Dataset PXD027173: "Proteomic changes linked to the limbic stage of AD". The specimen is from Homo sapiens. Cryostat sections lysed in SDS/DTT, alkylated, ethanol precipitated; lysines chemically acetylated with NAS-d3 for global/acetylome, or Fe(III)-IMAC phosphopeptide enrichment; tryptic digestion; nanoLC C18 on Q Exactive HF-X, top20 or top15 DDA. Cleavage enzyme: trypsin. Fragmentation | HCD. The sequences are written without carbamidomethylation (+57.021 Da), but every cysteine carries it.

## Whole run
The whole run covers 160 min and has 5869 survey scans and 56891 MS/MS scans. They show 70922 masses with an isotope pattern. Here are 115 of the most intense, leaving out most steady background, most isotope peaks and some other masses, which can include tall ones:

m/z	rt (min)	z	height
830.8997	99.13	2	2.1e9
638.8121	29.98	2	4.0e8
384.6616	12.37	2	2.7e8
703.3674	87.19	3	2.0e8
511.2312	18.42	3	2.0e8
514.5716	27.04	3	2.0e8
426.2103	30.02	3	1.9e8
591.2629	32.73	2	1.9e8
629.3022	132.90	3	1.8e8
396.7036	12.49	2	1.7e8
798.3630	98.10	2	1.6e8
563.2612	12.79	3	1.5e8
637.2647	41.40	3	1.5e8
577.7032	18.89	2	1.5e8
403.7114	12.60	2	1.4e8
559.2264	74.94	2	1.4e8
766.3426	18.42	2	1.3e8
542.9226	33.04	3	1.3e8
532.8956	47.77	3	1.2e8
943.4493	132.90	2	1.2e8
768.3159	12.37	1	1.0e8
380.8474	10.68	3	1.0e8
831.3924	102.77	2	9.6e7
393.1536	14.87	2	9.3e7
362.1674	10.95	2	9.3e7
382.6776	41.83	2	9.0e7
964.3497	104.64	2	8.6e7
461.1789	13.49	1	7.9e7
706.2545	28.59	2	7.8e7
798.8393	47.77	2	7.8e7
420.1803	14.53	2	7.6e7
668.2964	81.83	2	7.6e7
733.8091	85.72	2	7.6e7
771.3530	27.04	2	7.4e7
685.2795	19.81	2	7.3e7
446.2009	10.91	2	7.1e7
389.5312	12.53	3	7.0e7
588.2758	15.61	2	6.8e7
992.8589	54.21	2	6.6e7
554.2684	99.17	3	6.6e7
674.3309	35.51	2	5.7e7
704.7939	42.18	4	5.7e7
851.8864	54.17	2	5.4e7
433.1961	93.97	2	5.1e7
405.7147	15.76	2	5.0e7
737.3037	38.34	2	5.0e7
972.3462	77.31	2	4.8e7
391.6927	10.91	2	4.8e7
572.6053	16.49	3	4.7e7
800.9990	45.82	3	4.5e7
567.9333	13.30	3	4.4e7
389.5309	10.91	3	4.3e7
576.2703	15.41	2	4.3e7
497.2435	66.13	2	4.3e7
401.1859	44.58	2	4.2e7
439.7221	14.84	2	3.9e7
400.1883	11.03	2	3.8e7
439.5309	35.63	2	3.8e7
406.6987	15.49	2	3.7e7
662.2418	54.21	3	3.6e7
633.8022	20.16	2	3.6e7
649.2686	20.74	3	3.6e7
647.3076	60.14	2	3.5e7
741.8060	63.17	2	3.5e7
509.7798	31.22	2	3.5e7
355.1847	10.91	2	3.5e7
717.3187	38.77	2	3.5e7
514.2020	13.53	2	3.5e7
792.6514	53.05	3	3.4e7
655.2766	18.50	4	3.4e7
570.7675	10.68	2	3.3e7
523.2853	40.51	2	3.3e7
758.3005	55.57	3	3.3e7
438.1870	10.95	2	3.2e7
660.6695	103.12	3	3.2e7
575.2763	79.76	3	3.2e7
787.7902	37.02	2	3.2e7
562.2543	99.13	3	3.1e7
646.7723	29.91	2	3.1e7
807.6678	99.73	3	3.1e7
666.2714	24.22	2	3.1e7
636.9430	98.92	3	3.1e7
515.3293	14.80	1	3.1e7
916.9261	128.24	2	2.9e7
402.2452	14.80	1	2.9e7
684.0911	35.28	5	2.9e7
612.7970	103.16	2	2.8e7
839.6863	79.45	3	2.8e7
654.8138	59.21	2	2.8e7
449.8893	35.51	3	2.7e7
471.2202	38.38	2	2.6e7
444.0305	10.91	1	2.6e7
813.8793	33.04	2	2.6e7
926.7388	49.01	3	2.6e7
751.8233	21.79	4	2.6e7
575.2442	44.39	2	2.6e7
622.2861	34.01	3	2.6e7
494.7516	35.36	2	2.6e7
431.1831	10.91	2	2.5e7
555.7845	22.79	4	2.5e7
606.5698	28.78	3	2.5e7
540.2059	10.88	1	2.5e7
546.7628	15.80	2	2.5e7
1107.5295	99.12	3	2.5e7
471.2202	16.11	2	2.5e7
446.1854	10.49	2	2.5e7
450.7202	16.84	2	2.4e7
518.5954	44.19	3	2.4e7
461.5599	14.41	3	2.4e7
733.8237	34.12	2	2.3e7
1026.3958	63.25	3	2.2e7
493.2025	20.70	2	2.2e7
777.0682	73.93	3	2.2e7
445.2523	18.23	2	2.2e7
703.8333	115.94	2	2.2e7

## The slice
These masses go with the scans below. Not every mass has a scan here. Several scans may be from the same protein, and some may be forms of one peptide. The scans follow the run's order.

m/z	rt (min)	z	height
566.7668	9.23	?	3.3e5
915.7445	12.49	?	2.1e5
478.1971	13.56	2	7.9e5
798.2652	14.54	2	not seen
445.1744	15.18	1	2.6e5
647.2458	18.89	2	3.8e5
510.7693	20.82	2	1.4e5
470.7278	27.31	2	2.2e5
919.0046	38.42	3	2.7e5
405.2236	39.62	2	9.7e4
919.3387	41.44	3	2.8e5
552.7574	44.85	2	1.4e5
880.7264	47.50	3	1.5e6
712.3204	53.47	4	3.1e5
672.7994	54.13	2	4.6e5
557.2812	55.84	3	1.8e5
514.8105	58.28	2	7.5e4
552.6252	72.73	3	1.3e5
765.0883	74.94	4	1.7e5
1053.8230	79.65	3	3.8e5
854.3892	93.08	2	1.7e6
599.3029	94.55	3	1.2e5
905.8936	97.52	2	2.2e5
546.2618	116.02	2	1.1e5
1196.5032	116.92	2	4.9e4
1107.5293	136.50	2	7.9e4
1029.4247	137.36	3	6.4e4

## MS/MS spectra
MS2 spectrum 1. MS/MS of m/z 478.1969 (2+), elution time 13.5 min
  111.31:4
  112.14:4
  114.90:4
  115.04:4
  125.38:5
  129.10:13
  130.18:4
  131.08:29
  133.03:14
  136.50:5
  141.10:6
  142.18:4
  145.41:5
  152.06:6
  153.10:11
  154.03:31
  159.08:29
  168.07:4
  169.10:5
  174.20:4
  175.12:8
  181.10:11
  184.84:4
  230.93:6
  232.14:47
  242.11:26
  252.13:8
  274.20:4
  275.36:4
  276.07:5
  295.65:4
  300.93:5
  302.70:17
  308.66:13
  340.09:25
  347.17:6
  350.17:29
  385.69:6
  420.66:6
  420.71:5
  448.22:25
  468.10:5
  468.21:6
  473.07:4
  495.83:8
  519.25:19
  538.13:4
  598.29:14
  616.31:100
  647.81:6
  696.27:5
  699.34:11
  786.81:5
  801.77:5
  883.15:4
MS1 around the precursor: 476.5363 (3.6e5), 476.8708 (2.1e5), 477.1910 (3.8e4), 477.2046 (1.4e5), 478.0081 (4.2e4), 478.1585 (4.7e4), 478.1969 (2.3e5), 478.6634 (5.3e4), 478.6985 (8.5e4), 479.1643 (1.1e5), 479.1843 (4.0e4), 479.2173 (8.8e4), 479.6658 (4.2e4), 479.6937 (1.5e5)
Peak assignments: 616.31 [y6], 232.14 [y2], 159.08 [b2], 131.08 [a2], 350.17 [y7-H3PO4²⁺], 242.11 [b3-H3PO4], 340.09 [b3], 448.22 [y4], 519.25 [y5], 598.29 [y6-H2O], 308.66 [y6²⁺], 699.34 [y7-H3PO4], 175.12 [y1], 347.17 [y3], 385.69 [y8-H3PO4²⁺], 141.10 [internal PA-CO], 169.10 [internal PA]
Potential peptides:
- SAT(+79.97)PATDGR [99%]

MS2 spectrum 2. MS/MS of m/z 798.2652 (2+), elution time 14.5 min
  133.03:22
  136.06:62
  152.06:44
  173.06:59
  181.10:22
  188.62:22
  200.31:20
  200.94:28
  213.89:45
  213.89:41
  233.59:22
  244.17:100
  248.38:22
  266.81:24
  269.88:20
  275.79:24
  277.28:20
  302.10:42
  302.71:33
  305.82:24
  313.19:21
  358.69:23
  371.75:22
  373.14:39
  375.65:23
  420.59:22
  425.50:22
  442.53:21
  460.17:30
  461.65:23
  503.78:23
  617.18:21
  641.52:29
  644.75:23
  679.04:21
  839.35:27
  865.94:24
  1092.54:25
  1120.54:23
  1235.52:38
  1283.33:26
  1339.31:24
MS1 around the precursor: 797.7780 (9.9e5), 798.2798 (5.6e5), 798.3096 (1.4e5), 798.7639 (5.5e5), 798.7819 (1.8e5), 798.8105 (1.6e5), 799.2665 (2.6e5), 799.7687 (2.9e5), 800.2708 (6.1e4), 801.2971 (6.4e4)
Peak assignments: nothing assigned
Potential peptides: not identified

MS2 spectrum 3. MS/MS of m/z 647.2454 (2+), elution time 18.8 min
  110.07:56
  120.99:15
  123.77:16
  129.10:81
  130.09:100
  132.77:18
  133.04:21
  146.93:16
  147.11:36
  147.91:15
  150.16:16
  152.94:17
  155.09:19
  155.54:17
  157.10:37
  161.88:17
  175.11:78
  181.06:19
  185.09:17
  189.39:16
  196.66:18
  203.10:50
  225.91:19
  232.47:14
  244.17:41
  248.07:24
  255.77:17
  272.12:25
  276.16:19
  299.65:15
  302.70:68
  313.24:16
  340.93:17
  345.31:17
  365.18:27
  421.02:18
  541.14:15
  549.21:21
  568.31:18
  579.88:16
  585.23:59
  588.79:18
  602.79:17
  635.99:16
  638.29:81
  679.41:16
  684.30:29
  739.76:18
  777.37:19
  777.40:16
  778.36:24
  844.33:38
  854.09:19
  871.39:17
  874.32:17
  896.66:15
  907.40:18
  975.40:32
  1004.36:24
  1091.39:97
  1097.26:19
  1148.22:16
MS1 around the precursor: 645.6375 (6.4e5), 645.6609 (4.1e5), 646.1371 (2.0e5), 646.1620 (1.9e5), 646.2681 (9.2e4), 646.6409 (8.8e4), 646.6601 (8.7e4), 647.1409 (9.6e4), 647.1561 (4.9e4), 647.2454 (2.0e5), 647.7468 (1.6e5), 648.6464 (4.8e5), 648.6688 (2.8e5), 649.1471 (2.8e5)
Peak assignments: 130.09 [y1-NH3], 1091.39 [y9], 129.10 [y1-H2O], 175.11 [a2], 585.23 [y5], 203.10 [b2], 244.17 [y2], 844.33 [y7], 147.11 [y1], 684.30 [y6], 272.12 [b3-H2O], 1004.36 [y8], 133.04 [immonium C(cam)], 185.09 [b2-H2O]
Potential peptides:
- TTSCCVSSS(+79.97)PK [65%]
- TTSCCVSS(+79.97)SPK [20%]
- TTSCCVS(+79.97)SSPK [15%]

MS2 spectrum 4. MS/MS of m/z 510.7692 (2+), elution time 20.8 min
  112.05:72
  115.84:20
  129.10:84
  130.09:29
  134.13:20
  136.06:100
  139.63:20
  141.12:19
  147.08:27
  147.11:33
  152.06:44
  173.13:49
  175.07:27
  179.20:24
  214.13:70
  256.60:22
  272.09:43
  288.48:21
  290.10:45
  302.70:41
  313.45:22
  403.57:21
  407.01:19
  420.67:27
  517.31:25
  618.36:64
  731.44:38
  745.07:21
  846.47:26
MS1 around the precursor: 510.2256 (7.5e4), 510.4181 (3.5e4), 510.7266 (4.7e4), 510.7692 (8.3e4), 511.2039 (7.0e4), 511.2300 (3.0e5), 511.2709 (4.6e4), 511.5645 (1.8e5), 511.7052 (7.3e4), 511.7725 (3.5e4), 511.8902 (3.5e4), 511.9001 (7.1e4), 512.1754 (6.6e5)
Peak assignments: 129.10 [y1-H2O], 618.36 [y5], 290.10 [b3], 272.09 [b3-H2O], 731.44 [y6], 147.11 [y1], 130.09 [y1-NH3], 175.07 [b2], 147.08 [a2], 846.47 [y7], 517.31 [y4]
Potential peptides:
- SSDLTDRVK [99%]

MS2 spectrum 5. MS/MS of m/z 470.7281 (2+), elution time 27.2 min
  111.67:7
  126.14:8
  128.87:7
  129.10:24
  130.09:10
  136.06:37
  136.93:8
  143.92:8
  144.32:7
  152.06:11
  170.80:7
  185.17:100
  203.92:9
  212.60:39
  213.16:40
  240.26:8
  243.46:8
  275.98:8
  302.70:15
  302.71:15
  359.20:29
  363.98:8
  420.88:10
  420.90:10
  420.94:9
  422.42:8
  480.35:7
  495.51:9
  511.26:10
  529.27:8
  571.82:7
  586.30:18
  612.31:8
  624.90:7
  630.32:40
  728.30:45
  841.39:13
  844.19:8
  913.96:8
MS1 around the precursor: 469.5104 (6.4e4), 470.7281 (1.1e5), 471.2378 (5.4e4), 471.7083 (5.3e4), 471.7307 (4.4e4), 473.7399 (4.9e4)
Peak assignments: 185.17 [a2], 728.30 [y6], 630.32 [y6-H3PO4], 213.16 [b2], 359.20 [y3], 841.39 [y7], 529.27 [y5-H3PO4]
Potential peptides:
- VLTTS(+79.97)PSR [75%]
- VLTT(+79.97)SPSR [20%]

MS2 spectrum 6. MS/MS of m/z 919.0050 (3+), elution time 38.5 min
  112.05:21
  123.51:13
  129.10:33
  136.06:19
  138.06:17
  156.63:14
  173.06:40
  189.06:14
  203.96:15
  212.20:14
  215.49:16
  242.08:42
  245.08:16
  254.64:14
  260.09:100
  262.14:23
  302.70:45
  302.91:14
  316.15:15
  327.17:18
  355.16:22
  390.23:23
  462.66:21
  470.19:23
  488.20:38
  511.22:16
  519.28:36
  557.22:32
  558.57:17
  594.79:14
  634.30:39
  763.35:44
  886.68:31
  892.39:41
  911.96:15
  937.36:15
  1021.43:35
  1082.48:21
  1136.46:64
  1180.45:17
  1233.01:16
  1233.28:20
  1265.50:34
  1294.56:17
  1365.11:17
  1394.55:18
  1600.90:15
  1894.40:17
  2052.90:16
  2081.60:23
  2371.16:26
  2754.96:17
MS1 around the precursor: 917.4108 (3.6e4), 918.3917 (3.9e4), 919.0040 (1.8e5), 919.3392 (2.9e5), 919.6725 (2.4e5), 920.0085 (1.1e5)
Peak assignments: 1136.46 [y9], 763.35 [y6], 242.08 [b3-H3PO4], 892.39 [y7], 173.06 [b2], 634.30 [y5], 488.20 [internal DEKD], 519.28 [y4], 1021.43 [y8], 1265.50 [y10], 129.10 [y1-H2O], 390.23 [y3], 262.14 [y2], 470.19 [b5-H3PO4], 355.16 [b4-H3PO4], 1394.55 [y11], 511.22 [y8²⁺]
Potential peptides:
- N(+0.98)GS(+79.97)LDS(+79.97)PGKQDTEEDEEEDEKDK [90%]

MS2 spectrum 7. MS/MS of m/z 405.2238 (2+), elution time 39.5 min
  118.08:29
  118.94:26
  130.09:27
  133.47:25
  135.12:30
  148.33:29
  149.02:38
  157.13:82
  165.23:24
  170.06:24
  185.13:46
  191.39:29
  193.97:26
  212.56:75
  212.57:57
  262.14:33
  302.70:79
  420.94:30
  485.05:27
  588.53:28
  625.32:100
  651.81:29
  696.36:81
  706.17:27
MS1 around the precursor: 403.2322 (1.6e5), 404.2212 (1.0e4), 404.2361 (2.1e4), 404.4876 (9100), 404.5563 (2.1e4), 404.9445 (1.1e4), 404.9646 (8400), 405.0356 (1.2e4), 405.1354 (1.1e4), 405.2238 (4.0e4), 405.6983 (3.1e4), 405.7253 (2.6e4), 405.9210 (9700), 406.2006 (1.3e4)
Peak assignments: 625.32 [y5], 157.13 [a2], 696.36 [y6], 185.13 [b2], 262.14 [y2], 130.09 [y1-NH3]
Potential peptides:
- LASYLDK [60%]
- another sequence or form [40%]

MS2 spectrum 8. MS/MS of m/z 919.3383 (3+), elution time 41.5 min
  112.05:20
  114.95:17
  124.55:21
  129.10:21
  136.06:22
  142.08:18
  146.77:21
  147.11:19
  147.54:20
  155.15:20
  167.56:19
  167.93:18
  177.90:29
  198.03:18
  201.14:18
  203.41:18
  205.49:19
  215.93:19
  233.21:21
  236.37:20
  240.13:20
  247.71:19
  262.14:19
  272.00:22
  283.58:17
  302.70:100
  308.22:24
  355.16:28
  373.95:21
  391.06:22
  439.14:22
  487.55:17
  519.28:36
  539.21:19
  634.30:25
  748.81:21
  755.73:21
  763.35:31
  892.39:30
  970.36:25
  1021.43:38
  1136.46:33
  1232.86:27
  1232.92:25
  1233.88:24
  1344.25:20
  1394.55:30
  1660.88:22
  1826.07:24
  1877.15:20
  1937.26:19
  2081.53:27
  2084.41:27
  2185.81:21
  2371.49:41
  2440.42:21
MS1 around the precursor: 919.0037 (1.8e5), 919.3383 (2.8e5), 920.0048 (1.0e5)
Peak assignments: 1021.43 [y8], 519.28 [y4], 1136.46 [y9], 763.35 [y6], 1394.55 [y11], 892.39 [y7], 355.16 [b4-H3PO4], 634.30 [y5], 129.10 [y1-H2O], 147.11 [y1], 262.14 [y2]
Potential peptides:
- N(+0.98)GS(+79.97)LDS(+79.97)PGKQDTEEDEEEDEKDK isolated at M+1 [90%]

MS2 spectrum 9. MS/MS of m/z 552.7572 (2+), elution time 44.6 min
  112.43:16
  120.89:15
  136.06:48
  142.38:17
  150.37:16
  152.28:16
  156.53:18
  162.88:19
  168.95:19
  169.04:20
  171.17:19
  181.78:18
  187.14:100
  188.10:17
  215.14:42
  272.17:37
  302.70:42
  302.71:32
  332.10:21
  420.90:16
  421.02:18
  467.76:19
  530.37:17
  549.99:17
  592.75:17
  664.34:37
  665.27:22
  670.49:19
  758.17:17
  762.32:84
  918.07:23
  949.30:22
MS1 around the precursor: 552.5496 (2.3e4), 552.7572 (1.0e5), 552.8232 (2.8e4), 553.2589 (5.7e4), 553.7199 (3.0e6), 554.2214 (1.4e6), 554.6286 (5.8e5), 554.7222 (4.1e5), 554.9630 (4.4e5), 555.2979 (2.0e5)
Peak assignments: 187.14 [a2], 762.32 [y6], 215.14 [b2], 272.17 [y2], 664.34 [y6-H3PO4], 665.27 [y5]
Potential peptides:
- TLQPPES(+79.97)PR [99%]

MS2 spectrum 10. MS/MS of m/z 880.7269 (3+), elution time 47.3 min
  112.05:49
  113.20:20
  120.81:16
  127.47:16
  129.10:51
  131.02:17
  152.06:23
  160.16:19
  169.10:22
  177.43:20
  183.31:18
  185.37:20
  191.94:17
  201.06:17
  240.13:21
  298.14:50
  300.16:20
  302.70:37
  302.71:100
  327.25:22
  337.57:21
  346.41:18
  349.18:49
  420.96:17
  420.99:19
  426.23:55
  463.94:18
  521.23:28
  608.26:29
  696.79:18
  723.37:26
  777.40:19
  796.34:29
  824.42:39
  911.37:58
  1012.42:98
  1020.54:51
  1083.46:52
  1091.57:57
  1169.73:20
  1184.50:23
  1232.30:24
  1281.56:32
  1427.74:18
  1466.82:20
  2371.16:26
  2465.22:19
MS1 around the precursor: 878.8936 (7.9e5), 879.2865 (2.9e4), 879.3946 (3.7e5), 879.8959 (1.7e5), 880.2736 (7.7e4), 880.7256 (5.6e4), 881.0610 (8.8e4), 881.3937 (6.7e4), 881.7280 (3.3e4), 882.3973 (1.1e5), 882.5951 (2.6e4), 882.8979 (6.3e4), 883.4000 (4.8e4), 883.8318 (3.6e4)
Peak assignments: 1012.42 [y10], 911.37 [y9], 1091.57 [b11], 426.23 [b4], 1083.46 [y11], 1020.54 [b10], 298.14 [b3], 349.18 [y3], 824.42 [b8], 1281.56 [y13], 796.34 [y8], 608.26 [y6], 521.23 [y5], 723.37 [b7], 1184.50 [y12], 169.10 [b2]
Potential peptides:
- PAEKPAETPVATS(+79.97)PTATDSTSGDSSR [90%]
- PAEKPAETPVAT(+79.97)SPTATDSTSGDSSR [5%]

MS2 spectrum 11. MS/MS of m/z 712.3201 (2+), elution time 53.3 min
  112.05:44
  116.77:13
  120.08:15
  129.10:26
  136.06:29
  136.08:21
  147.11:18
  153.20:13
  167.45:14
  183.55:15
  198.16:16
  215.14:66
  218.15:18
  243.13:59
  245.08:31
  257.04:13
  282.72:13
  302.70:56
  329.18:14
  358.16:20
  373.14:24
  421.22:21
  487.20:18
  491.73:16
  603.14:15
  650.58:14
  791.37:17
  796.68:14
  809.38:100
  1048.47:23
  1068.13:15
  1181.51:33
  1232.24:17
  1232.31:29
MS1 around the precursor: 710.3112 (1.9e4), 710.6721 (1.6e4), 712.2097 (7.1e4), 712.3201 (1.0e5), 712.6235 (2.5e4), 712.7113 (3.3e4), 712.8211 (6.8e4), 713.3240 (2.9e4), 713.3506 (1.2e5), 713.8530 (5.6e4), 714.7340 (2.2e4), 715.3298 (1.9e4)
Peak assignments: 809.38 [y7], 215.14 [a2], 243.13 [b2], 1181.51 [y10], 245.08 [internal ED], 129.10 [y1-H2O], 373.14 [internal DEQ], 1048.47 [y9-H2O], 358.16 [b3], 147.11 [y1], 487.20 [b4], 791.37 [y7-H2O]
Potential peptides:
- LEDEQPSTLS(+79.97)PK [75%]
- LEDEQPST(+79.97)LSPK [10%]
- LEDEQPS(+79.97)TLSPK [5%]

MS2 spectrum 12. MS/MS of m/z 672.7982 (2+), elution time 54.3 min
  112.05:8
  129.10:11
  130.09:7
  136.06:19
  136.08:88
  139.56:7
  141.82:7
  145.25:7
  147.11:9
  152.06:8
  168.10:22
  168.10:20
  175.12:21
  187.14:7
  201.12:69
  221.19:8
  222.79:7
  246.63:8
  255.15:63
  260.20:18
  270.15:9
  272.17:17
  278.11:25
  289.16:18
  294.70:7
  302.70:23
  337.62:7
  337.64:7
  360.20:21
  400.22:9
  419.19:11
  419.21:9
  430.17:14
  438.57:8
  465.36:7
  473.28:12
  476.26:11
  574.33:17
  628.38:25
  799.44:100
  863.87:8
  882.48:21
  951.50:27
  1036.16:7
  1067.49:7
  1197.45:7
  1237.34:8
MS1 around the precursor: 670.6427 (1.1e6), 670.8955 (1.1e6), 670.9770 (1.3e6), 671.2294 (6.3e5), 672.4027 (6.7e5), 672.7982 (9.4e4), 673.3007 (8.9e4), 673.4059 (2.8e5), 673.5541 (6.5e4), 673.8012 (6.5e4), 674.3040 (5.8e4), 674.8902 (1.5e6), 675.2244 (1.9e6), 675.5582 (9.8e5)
Peak assignments: 799.44 [y7], 136.08 [immonium Y], 278.11 [b3], 882.48 [y8-H3PO4], 175.12 [y1], 360.20 [y3], 289.16 [y2], 574.33 [y5], 473.28 [y4], 400.22 [y7²⁺], 1067.49 [y9]
Potential peptides:
- GGYST(+79.97)PQTLANR [95%]

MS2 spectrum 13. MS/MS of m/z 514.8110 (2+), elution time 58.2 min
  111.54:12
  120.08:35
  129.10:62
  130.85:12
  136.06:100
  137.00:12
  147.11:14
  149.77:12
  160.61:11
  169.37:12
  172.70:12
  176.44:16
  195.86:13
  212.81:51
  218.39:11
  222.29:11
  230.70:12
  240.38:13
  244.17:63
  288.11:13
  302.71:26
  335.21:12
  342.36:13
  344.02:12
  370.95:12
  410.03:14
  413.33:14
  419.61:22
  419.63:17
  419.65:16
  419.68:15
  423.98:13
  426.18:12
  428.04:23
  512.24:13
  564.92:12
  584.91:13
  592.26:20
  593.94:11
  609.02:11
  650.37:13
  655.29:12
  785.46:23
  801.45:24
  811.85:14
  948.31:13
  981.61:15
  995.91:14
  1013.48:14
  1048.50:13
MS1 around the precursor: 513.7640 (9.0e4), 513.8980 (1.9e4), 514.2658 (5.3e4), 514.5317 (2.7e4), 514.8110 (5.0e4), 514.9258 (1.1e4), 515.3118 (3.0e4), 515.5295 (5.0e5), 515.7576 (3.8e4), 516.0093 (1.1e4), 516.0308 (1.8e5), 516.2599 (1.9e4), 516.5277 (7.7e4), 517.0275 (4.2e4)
Peak assignments: 244.17 [y2], 129.10 [y1-H2O], 120.08 [immonium F], 801.45 [y7], 785.46 [b7], 147.11 [y1]
Potential peptides:
- KVEAPFIPK [55%]
- another sequence or form [45%]

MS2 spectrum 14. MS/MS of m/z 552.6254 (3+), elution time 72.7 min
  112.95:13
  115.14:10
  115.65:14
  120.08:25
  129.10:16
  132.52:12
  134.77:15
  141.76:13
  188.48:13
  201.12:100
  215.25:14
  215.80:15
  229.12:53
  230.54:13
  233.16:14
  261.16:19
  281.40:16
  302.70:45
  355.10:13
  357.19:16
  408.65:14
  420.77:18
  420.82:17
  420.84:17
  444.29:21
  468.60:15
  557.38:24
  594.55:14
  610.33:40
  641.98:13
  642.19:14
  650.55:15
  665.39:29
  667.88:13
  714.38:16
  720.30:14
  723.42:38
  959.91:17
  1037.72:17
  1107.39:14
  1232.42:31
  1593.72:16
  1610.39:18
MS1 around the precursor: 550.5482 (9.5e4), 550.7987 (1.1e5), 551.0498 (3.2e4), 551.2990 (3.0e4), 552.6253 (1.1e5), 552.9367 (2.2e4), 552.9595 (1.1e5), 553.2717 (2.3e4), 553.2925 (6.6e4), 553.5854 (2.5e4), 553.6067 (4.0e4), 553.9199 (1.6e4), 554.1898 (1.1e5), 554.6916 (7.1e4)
Peak assignments: 201.12 [a2], 229.12 [b2], 665.39 [y12-H3PO4²⁺], 557.38 [y5], 444.29 [y4], 714.38 [y12²⁺], 357.19 [internal AER]
Potential peptides:
- VEAERPHS(+79.97)LIGVIR [60%]
- another sequence or form [40%]

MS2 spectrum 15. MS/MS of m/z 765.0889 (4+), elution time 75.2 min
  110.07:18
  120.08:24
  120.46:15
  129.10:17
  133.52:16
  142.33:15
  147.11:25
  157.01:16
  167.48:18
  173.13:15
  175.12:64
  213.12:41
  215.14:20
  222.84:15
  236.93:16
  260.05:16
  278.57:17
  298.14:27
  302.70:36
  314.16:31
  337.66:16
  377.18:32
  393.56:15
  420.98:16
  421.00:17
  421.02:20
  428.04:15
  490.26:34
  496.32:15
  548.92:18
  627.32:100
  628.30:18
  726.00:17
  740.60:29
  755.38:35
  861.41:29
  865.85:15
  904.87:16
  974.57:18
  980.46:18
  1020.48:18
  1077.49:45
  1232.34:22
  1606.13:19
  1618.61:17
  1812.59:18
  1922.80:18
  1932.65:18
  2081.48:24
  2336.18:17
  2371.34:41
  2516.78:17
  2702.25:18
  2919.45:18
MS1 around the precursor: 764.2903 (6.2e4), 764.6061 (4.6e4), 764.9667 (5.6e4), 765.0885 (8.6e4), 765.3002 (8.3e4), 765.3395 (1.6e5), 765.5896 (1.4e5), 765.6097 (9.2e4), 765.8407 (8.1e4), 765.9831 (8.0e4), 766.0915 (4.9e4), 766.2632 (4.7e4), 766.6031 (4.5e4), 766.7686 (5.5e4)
Peak assignments: 627.32 [y5], 175.12 [y1], 1077.49 [b9], 755.38 [y6], 490.26 [y4], 377.18 [y3], 314.16 [y5²⁺], 740.60 [p-H3PO4⁴⁺], 861.41 [b7], 215.14 [a2], 110.07 [immonium H]
Potential peptides:
- LESYRPDTDLS(+79.97)REDTGCNLQHISDR [60%]
- LESYRPDTDLSREDT(+79.97)GCNLQHISDR [25%]

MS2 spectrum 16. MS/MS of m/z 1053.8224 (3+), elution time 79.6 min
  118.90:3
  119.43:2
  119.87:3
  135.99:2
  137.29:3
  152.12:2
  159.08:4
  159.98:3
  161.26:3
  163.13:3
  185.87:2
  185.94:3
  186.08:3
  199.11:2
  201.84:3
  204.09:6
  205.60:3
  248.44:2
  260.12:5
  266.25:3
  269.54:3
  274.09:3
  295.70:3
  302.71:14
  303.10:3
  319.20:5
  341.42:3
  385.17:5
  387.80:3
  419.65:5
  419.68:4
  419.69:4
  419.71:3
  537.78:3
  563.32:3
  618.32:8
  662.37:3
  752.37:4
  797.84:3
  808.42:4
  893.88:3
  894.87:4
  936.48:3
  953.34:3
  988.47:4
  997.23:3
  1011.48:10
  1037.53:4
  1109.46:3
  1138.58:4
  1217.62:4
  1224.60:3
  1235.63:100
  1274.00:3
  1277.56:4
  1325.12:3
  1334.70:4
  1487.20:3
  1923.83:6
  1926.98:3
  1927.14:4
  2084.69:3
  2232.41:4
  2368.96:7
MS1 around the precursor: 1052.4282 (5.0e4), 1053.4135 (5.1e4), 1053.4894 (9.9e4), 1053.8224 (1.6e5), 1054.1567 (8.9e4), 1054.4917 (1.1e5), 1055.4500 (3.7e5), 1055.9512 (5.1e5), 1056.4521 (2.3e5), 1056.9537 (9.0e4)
Peak assignments: 1235.63 [y12], 1011.48 [b11-H3PO4], 618.32 [y12²⁺], 1923.83 [b19], 260.12 [b3], 319.20 [y3], 385.17 [internal PATD], 1037.53 [y10], 1277.56 [b13], 159.08 [b2], 1138.58 [y11], 1217.62 [y12-H2O], 1334.70 [y13], 808.42 [y8], 1109.46 [b11], 936.48 [y9], 563.32 [y5], 199.11 [internal TP]
Potential peptides:
- SATPATDGRAT(+79.97)PATEESTVPTTQSSAMLATK isolated at M+1 [60%]
- SATPAT(+79.97)DGRATPATEESTVPTTQSSAMLATK isolated at M+1 [25%]
- another sequence or form [15%]

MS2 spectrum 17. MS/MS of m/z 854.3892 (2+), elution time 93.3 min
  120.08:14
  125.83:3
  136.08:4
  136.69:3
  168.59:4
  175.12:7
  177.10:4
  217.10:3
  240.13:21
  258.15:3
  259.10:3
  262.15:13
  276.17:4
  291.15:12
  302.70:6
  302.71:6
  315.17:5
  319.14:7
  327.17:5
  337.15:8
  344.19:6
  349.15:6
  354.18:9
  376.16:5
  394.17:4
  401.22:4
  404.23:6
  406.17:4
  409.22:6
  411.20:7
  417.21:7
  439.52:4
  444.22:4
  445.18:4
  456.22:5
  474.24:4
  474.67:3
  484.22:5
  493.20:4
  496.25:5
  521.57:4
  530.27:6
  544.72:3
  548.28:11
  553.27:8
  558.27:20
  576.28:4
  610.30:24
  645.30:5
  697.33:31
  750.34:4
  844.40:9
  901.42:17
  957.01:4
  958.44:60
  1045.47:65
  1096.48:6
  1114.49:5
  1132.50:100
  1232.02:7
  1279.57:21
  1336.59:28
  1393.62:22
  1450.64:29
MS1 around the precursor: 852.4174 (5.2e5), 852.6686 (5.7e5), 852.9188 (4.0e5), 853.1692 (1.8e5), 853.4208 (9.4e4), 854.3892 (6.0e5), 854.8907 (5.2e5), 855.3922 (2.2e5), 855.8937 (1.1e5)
Peak assignments: 1132.50 [y12], 1045.47 [y11], 958.44 [y10], 697.33 [y7], 1450.64 [y16], 1336.59 [y14], 610.30 [y6], 1393.62 [y15], 1279.57 [y13], 240.13 [b3-H2O], 558.27 [b7-H2O], 901.42 [y9], 120.08 [immonium F], 262.15 [y2], 548.28 [a7], 844.40 [y8], 354.18 [b5-H2O], 553.27 [y5], 175.12 [y1], 411.20 [b6-H2O], 319.14 [internal GGGF], 409.22 [y3], 349.15 [internal GGFS], 496.25 [y4], 315.17 [b4], 645.30 [b8-H2O], 1114.49 [y12-H2O], 576.28 [b7], 750.34 [b9], 258.15 [b3]
Potential peptides:
- GSLGGGFSSGGFSGGSFSR [99%]

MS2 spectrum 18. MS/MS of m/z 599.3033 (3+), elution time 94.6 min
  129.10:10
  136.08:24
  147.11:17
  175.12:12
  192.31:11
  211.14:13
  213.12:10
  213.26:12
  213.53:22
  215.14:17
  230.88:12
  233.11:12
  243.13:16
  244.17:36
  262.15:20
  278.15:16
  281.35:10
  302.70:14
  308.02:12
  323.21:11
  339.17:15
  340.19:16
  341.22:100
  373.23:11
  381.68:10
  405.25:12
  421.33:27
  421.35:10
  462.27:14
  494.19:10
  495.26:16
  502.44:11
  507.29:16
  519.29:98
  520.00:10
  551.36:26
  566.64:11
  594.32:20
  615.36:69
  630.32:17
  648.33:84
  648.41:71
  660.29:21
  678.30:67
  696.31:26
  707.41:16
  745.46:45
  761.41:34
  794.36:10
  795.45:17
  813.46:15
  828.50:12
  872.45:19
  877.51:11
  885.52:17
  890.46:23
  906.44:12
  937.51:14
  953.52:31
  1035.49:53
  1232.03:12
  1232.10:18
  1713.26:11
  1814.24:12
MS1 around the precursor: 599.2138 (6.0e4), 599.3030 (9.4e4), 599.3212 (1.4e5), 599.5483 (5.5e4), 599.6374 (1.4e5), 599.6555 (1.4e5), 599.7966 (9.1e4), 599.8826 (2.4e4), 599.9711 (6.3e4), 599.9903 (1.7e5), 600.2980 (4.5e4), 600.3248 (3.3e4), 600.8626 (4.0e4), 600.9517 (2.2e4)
Peak assignments: 519.29 [y5], 648.33 [y6], 678.30 [b6-H2O], 1035.49 [b9], 761.41 [y7], 696.31 [b6], 890.46 [y8], 262.15 [y2], 872.45 [y8-H2O], 630.32 [y6-H2O], 340.19 [internal PLE], 462.27 [y4], 937.51 [b9-H3PO4], 906.44 [b8], 175.12 [y1], 566.64 [p-H3PO4³⁺]
Potential peptides:
- RAT(+79.97)ISSPLELEGTVSR [40%]
- RATIS(+79.97)SPLELEGTVSR [30%]
- RATISS(+79.97)PLELEGTVSR [25%]

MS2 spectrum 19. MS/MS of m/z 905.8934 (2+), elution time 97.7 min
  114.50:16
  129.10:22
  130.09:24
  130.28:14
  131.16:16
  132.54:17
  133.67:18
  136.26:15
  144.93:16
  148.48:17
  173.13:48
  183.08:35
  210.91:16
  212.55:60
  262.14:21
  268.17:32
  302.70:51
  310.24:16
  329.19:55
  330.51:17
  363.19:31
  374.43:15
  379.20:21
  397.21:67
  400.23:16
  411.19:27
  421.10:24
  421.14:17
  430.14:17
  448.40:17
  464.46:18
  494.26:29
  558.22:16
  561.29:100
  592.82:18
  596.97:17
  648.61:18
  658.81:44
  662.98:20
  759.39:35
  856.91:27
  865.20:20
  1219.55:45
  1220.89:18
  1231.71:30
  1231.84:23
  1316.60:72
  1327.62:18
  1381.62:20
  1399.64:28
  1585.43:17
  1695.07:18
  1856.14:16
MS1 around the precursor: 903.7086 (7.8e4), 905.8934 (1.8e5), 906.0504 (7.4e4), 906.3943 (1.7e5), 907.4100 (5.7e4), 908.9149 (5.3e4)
Peak assignments: 561.29 [y5], 1316.60 [y12], 397.21 [b4-H3PO4], 1219.55 [y11], 658.81 [y12²⁺], 183.08 [b2-H2O], 759.39 [y7], 363.19 [y3], 494.26 [b5-H3PO4], 1399.64 [y13-H3PO4], 856.91 [p-H3PO4²⁺], 411.19 [internal PPTD], 130.09 [y1-NH3], 129.10 [y1-H2O], 262.14 [y2], 558.22 [internal PPTDM(+15.99)]
Potential peptides:
- (+42.01)-SALT(+79.97)PPTDM(+15.99)PTPTTDK [85%]
- (+42.01)-S(+79.97)ALTPPTDM(+15.99)PTPTTDK [5%]

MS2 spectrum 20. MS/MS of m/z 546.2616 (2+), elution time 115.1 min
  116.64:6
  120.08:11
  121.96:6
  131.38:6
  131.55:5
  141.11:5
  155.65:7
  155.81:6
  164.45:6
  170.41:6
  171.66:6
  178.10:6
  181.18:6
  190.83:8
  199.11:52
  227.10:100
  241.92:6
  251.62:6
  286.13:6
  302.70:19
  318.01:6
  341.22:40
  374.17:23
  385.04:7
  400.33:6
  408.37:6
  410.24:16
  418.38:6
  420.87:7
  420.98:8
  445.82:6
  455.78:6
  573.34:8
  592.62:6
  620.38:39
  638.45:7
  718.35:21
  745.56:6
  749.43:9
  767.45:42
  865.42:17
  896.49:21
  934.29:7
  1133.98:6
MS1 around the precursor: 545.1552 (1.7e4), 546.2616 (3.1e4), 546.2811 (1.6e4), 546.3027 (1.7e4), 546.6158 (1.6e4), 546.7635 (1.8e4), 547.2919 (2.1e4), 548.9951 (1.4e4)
Peak assignments: 227.10 [b2], 199.11 [a2], 767.45 [y7-H3PO4], 341.22 [y3], 620.38 [y6-H3PO4], 374.17 [b3], 718.35 [y6], 896.49 [y8-H3PO4], 865.42 [y7], 410.24 [y4-H3PO4], 120.08 [immonium F]
Potential peptides:
- PEFPLS(+79.97)PPK [99%]

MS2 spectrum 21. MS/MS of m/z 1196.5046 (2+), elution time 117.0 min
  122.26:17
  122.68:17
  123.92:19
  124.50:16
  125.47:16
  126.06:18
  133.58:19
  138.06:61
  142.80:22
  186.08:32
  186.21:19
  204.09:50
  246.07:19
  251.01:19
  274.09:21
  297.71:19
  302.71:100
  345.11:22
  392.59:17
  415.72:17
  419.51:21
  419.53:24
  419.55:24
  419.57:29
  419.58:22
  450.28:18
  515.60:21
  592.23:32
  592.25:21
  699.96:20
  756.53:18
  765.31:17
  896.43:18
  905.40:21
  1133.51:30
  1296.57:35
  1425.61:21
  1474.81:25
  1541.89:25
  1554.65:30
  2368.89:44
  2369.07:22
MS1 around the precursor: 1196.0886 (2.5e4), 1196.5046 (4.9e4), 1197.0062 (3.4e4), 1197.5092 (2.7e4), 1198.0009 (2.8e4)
Peak assignments: 1296.57 [y11], 1133.51 [y10], 1554.65 [y13], 1425.61 [y12], 905.40 [y8]
Potential peptides:
- VWTS(+79.97)GQVEEYDLDADDINSR [60%]
- VWT(+79.97)SGQVEEYDLDADDINSR [25%]

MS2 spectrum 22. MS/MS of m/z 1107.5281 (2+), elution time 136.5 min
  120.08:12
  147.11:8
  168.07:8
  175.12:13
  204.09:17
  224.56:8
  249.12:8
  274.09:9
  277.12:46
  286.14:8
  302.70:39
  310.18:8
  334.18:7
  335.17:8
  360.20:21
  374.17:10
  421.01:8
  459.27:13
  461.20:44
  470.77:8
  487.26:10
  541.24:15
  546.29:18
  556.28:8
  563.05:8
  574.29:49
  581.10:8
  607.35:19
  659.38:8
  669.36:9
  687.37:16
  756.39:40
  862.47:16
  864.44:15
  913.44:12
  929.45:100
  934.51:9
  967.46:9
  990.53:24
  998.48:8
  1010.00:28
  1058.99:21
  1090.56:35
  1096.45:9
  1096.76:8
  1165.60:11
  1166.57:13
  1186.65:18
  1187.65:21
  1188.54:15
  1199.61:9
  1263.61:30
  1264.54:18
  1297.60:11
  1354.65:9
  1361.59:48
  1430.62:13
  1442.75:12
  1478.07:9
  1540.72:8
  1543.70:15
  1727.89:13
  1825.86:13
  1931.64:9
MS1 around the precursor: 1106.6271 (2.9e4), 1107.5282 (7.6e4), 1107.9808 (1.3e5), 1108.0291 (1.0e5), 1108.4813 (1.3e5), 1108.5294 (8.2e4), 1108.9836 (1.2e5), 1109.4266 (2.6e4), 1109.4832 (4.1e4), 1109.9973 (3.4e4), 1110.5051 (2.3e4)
Peak assignments: 277.12 [b2], 990.53 [y10], 1187.65 [y12 isotope], 607.35 [y5], 1186.65 [y12], 862.47 [y8], 120.08 [immonium F], 487.26 [b4], 249.12 [a2], 310.18 [y2], 147.11 [y1]
Potential peptides:
- EFLPTSWS(+79.97)PVGAGPTPSLYK [45%]
- EFLPT(+79.97)SWSPVGAGPTPSLYK [20%]
- EFLPTS(+79.97)WSPVGAGPTPSLYK [20%]

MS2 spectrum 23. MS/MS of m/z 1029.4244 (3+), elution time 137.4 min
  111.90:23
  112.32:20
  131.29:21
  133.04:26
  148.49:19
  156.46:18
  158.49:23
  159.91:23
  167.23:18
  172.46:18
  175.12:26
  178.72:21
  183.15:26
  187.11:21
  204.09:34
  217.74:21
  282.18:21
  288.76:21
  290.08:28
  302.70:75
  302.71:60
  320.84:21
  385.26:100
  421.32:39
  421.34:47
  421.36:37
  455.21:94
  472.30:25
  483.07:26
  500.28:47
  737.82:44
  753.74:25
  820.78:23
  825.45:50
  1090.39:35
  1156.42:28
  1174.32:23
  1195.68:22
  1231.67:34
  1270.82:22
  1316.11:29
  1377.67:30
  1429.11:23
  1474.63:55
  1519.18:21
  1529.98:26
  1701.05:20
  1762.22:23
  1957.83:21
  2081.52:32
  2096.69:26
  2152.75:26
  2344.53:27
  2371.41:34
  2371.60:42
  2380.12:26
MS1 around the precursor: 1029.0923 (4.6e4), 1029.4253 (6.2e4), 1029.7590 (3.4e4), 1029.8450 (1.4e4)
Peak assignments: 385.26 [y3], 1474.63 [y12], 825.45 [y7], 500.28 [y4], 737.82 [y12²⁺], 1156.42 [b9], 133.04 [immonium C(cam)], 175.12 [y1]
Potential peptides:
- GMCEQSYWNPLEDPPCQS(+79.97)PLDDPLR isolated at M+2 [90%]

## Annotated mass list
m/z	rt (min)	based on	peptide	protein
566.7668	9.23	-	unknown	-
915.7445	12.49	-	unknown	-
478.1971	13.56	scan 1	SAT(+79.97)PATDGR	CAMKV
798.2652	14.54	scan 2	unknown	-
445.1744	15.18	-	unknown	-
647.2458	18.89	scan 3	TTSCCVSSS(+79.97)PK (site uncertain)	CCNY
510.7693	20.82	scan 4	SSDLTDRVK	AQP1
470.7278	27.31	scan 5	VLTTS(+79.97)PSR (site uncertain)	PHLDB1
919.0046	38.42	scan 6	N(+0.98)GS(+79.97)LDS(+79.97)PGKQDTEEDEEEDEKDK	NUDC
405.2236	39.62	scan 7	LASYLDK (uncertain)	KRT10 (or a close relative), a contaminant, if the peptide is right
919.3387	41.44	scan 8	N(+0.98)GS(+79.97)LDS(+79.97)PGKQDTEEDEEEDEKDK isolated at M+1	NUDC
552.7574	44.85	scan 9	TLQPPES(+79.97)PR	PHLDB1
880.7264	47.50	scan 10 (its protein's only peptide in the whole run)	PAEKPAETPVATS(+79.97)PTATDSTSGDSSR (site uncertain)	RAD23B (rests on one peptide)
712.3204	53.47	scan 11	LEDEQPSTLS(+79.97)PK (site uncertain)	KCNMA1
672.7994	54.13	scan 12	GGYST(+79.97)PQTLANR	KCNMA1 (or a close relative)
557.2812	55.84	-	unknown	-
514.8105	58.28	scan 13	KVEAPFIPK (uncertain)	PRKACB (or a close relative), if the peptide is right
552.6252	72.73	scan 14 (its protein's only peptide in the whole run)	VEAERPHS(+79.97)LIGVIR (uncertain)	ENTREP1, if the peptide is right (rests on one peptide)
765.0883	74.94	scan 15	LESYRPDTDLS(+79.97)REDTGCNLQHISDR (site uncertain)	CCNY
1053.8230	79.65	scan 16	SATPATDGRAT(+79.97)PATEESTVPTTQSSAMLATK isolated at M+1 (site uncertain)	CAMKV
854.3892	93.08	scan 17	GSLGGGFSSGGFSGGSFSR	KRT10 (or a close relative), a contaminant
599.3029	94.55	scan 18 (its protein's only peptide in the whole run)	RAT(+79.97)ISSPLELEGTVSR (site uncertain)	BORCS6 (rests on one peptide)
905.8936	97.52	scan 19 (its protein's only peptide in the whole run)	(+42.01)-SALT(+79.97)PPTDM(+15.99)PTPTTDK (site uncertain)	RUFY3 (rests on one peptide)
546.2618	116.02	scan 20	PEFPLS(+79.97)PPK	STMN1
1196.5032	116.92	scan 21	VWTS(+79.97)GQVEEYDLDADDINSR (site uncertain)	AQP1
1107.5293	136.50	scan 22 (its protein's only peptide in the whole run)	EFLPTSWS(+79.97)PVGAGPTPSLYK (site uncertain)	RPAP1 (rests on one peptide)
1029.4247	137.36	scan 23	GMCEQSYWNPLEDPPCQS(+79.97)PLDDPLR isolated at M+2	TTC7B

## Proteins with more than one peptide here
- Scans 1 and 16: 2 peptides of CaM kinase-like vesicle-associated protein (CAMKV, Q8NCB2). These scans cover residues 425-455 of its 501 residues.
- Scans 3 and 15: 2 peptides of Cyclin-Y (CCNY, Q8ND76). These scans cover residues 4-14 and 23-47 of its 341 residues.
- Scans 4 and 21: 2 peptides of Aquaporin-1 (AQP1, P29972). These scans cover residues 235-263 of its 269 residues.
- Scans 5 and 9: 2 peptides of Pleckstrin homology-like domain family B member 1 (PHLDB1, Q86UU1). These scans cover residues 415-422 and 437-445 of its 1377 residues.
- Scans 11 and 12: 2 peptides of Isoform 2 of Calcium-activated potassium channel subunit alpha-1 (KCNMA1, Q12791-2). These scans cover residues 698-709 and 1067-1078 of its 1219 residues. 1 of the peptides could also come from a close relative.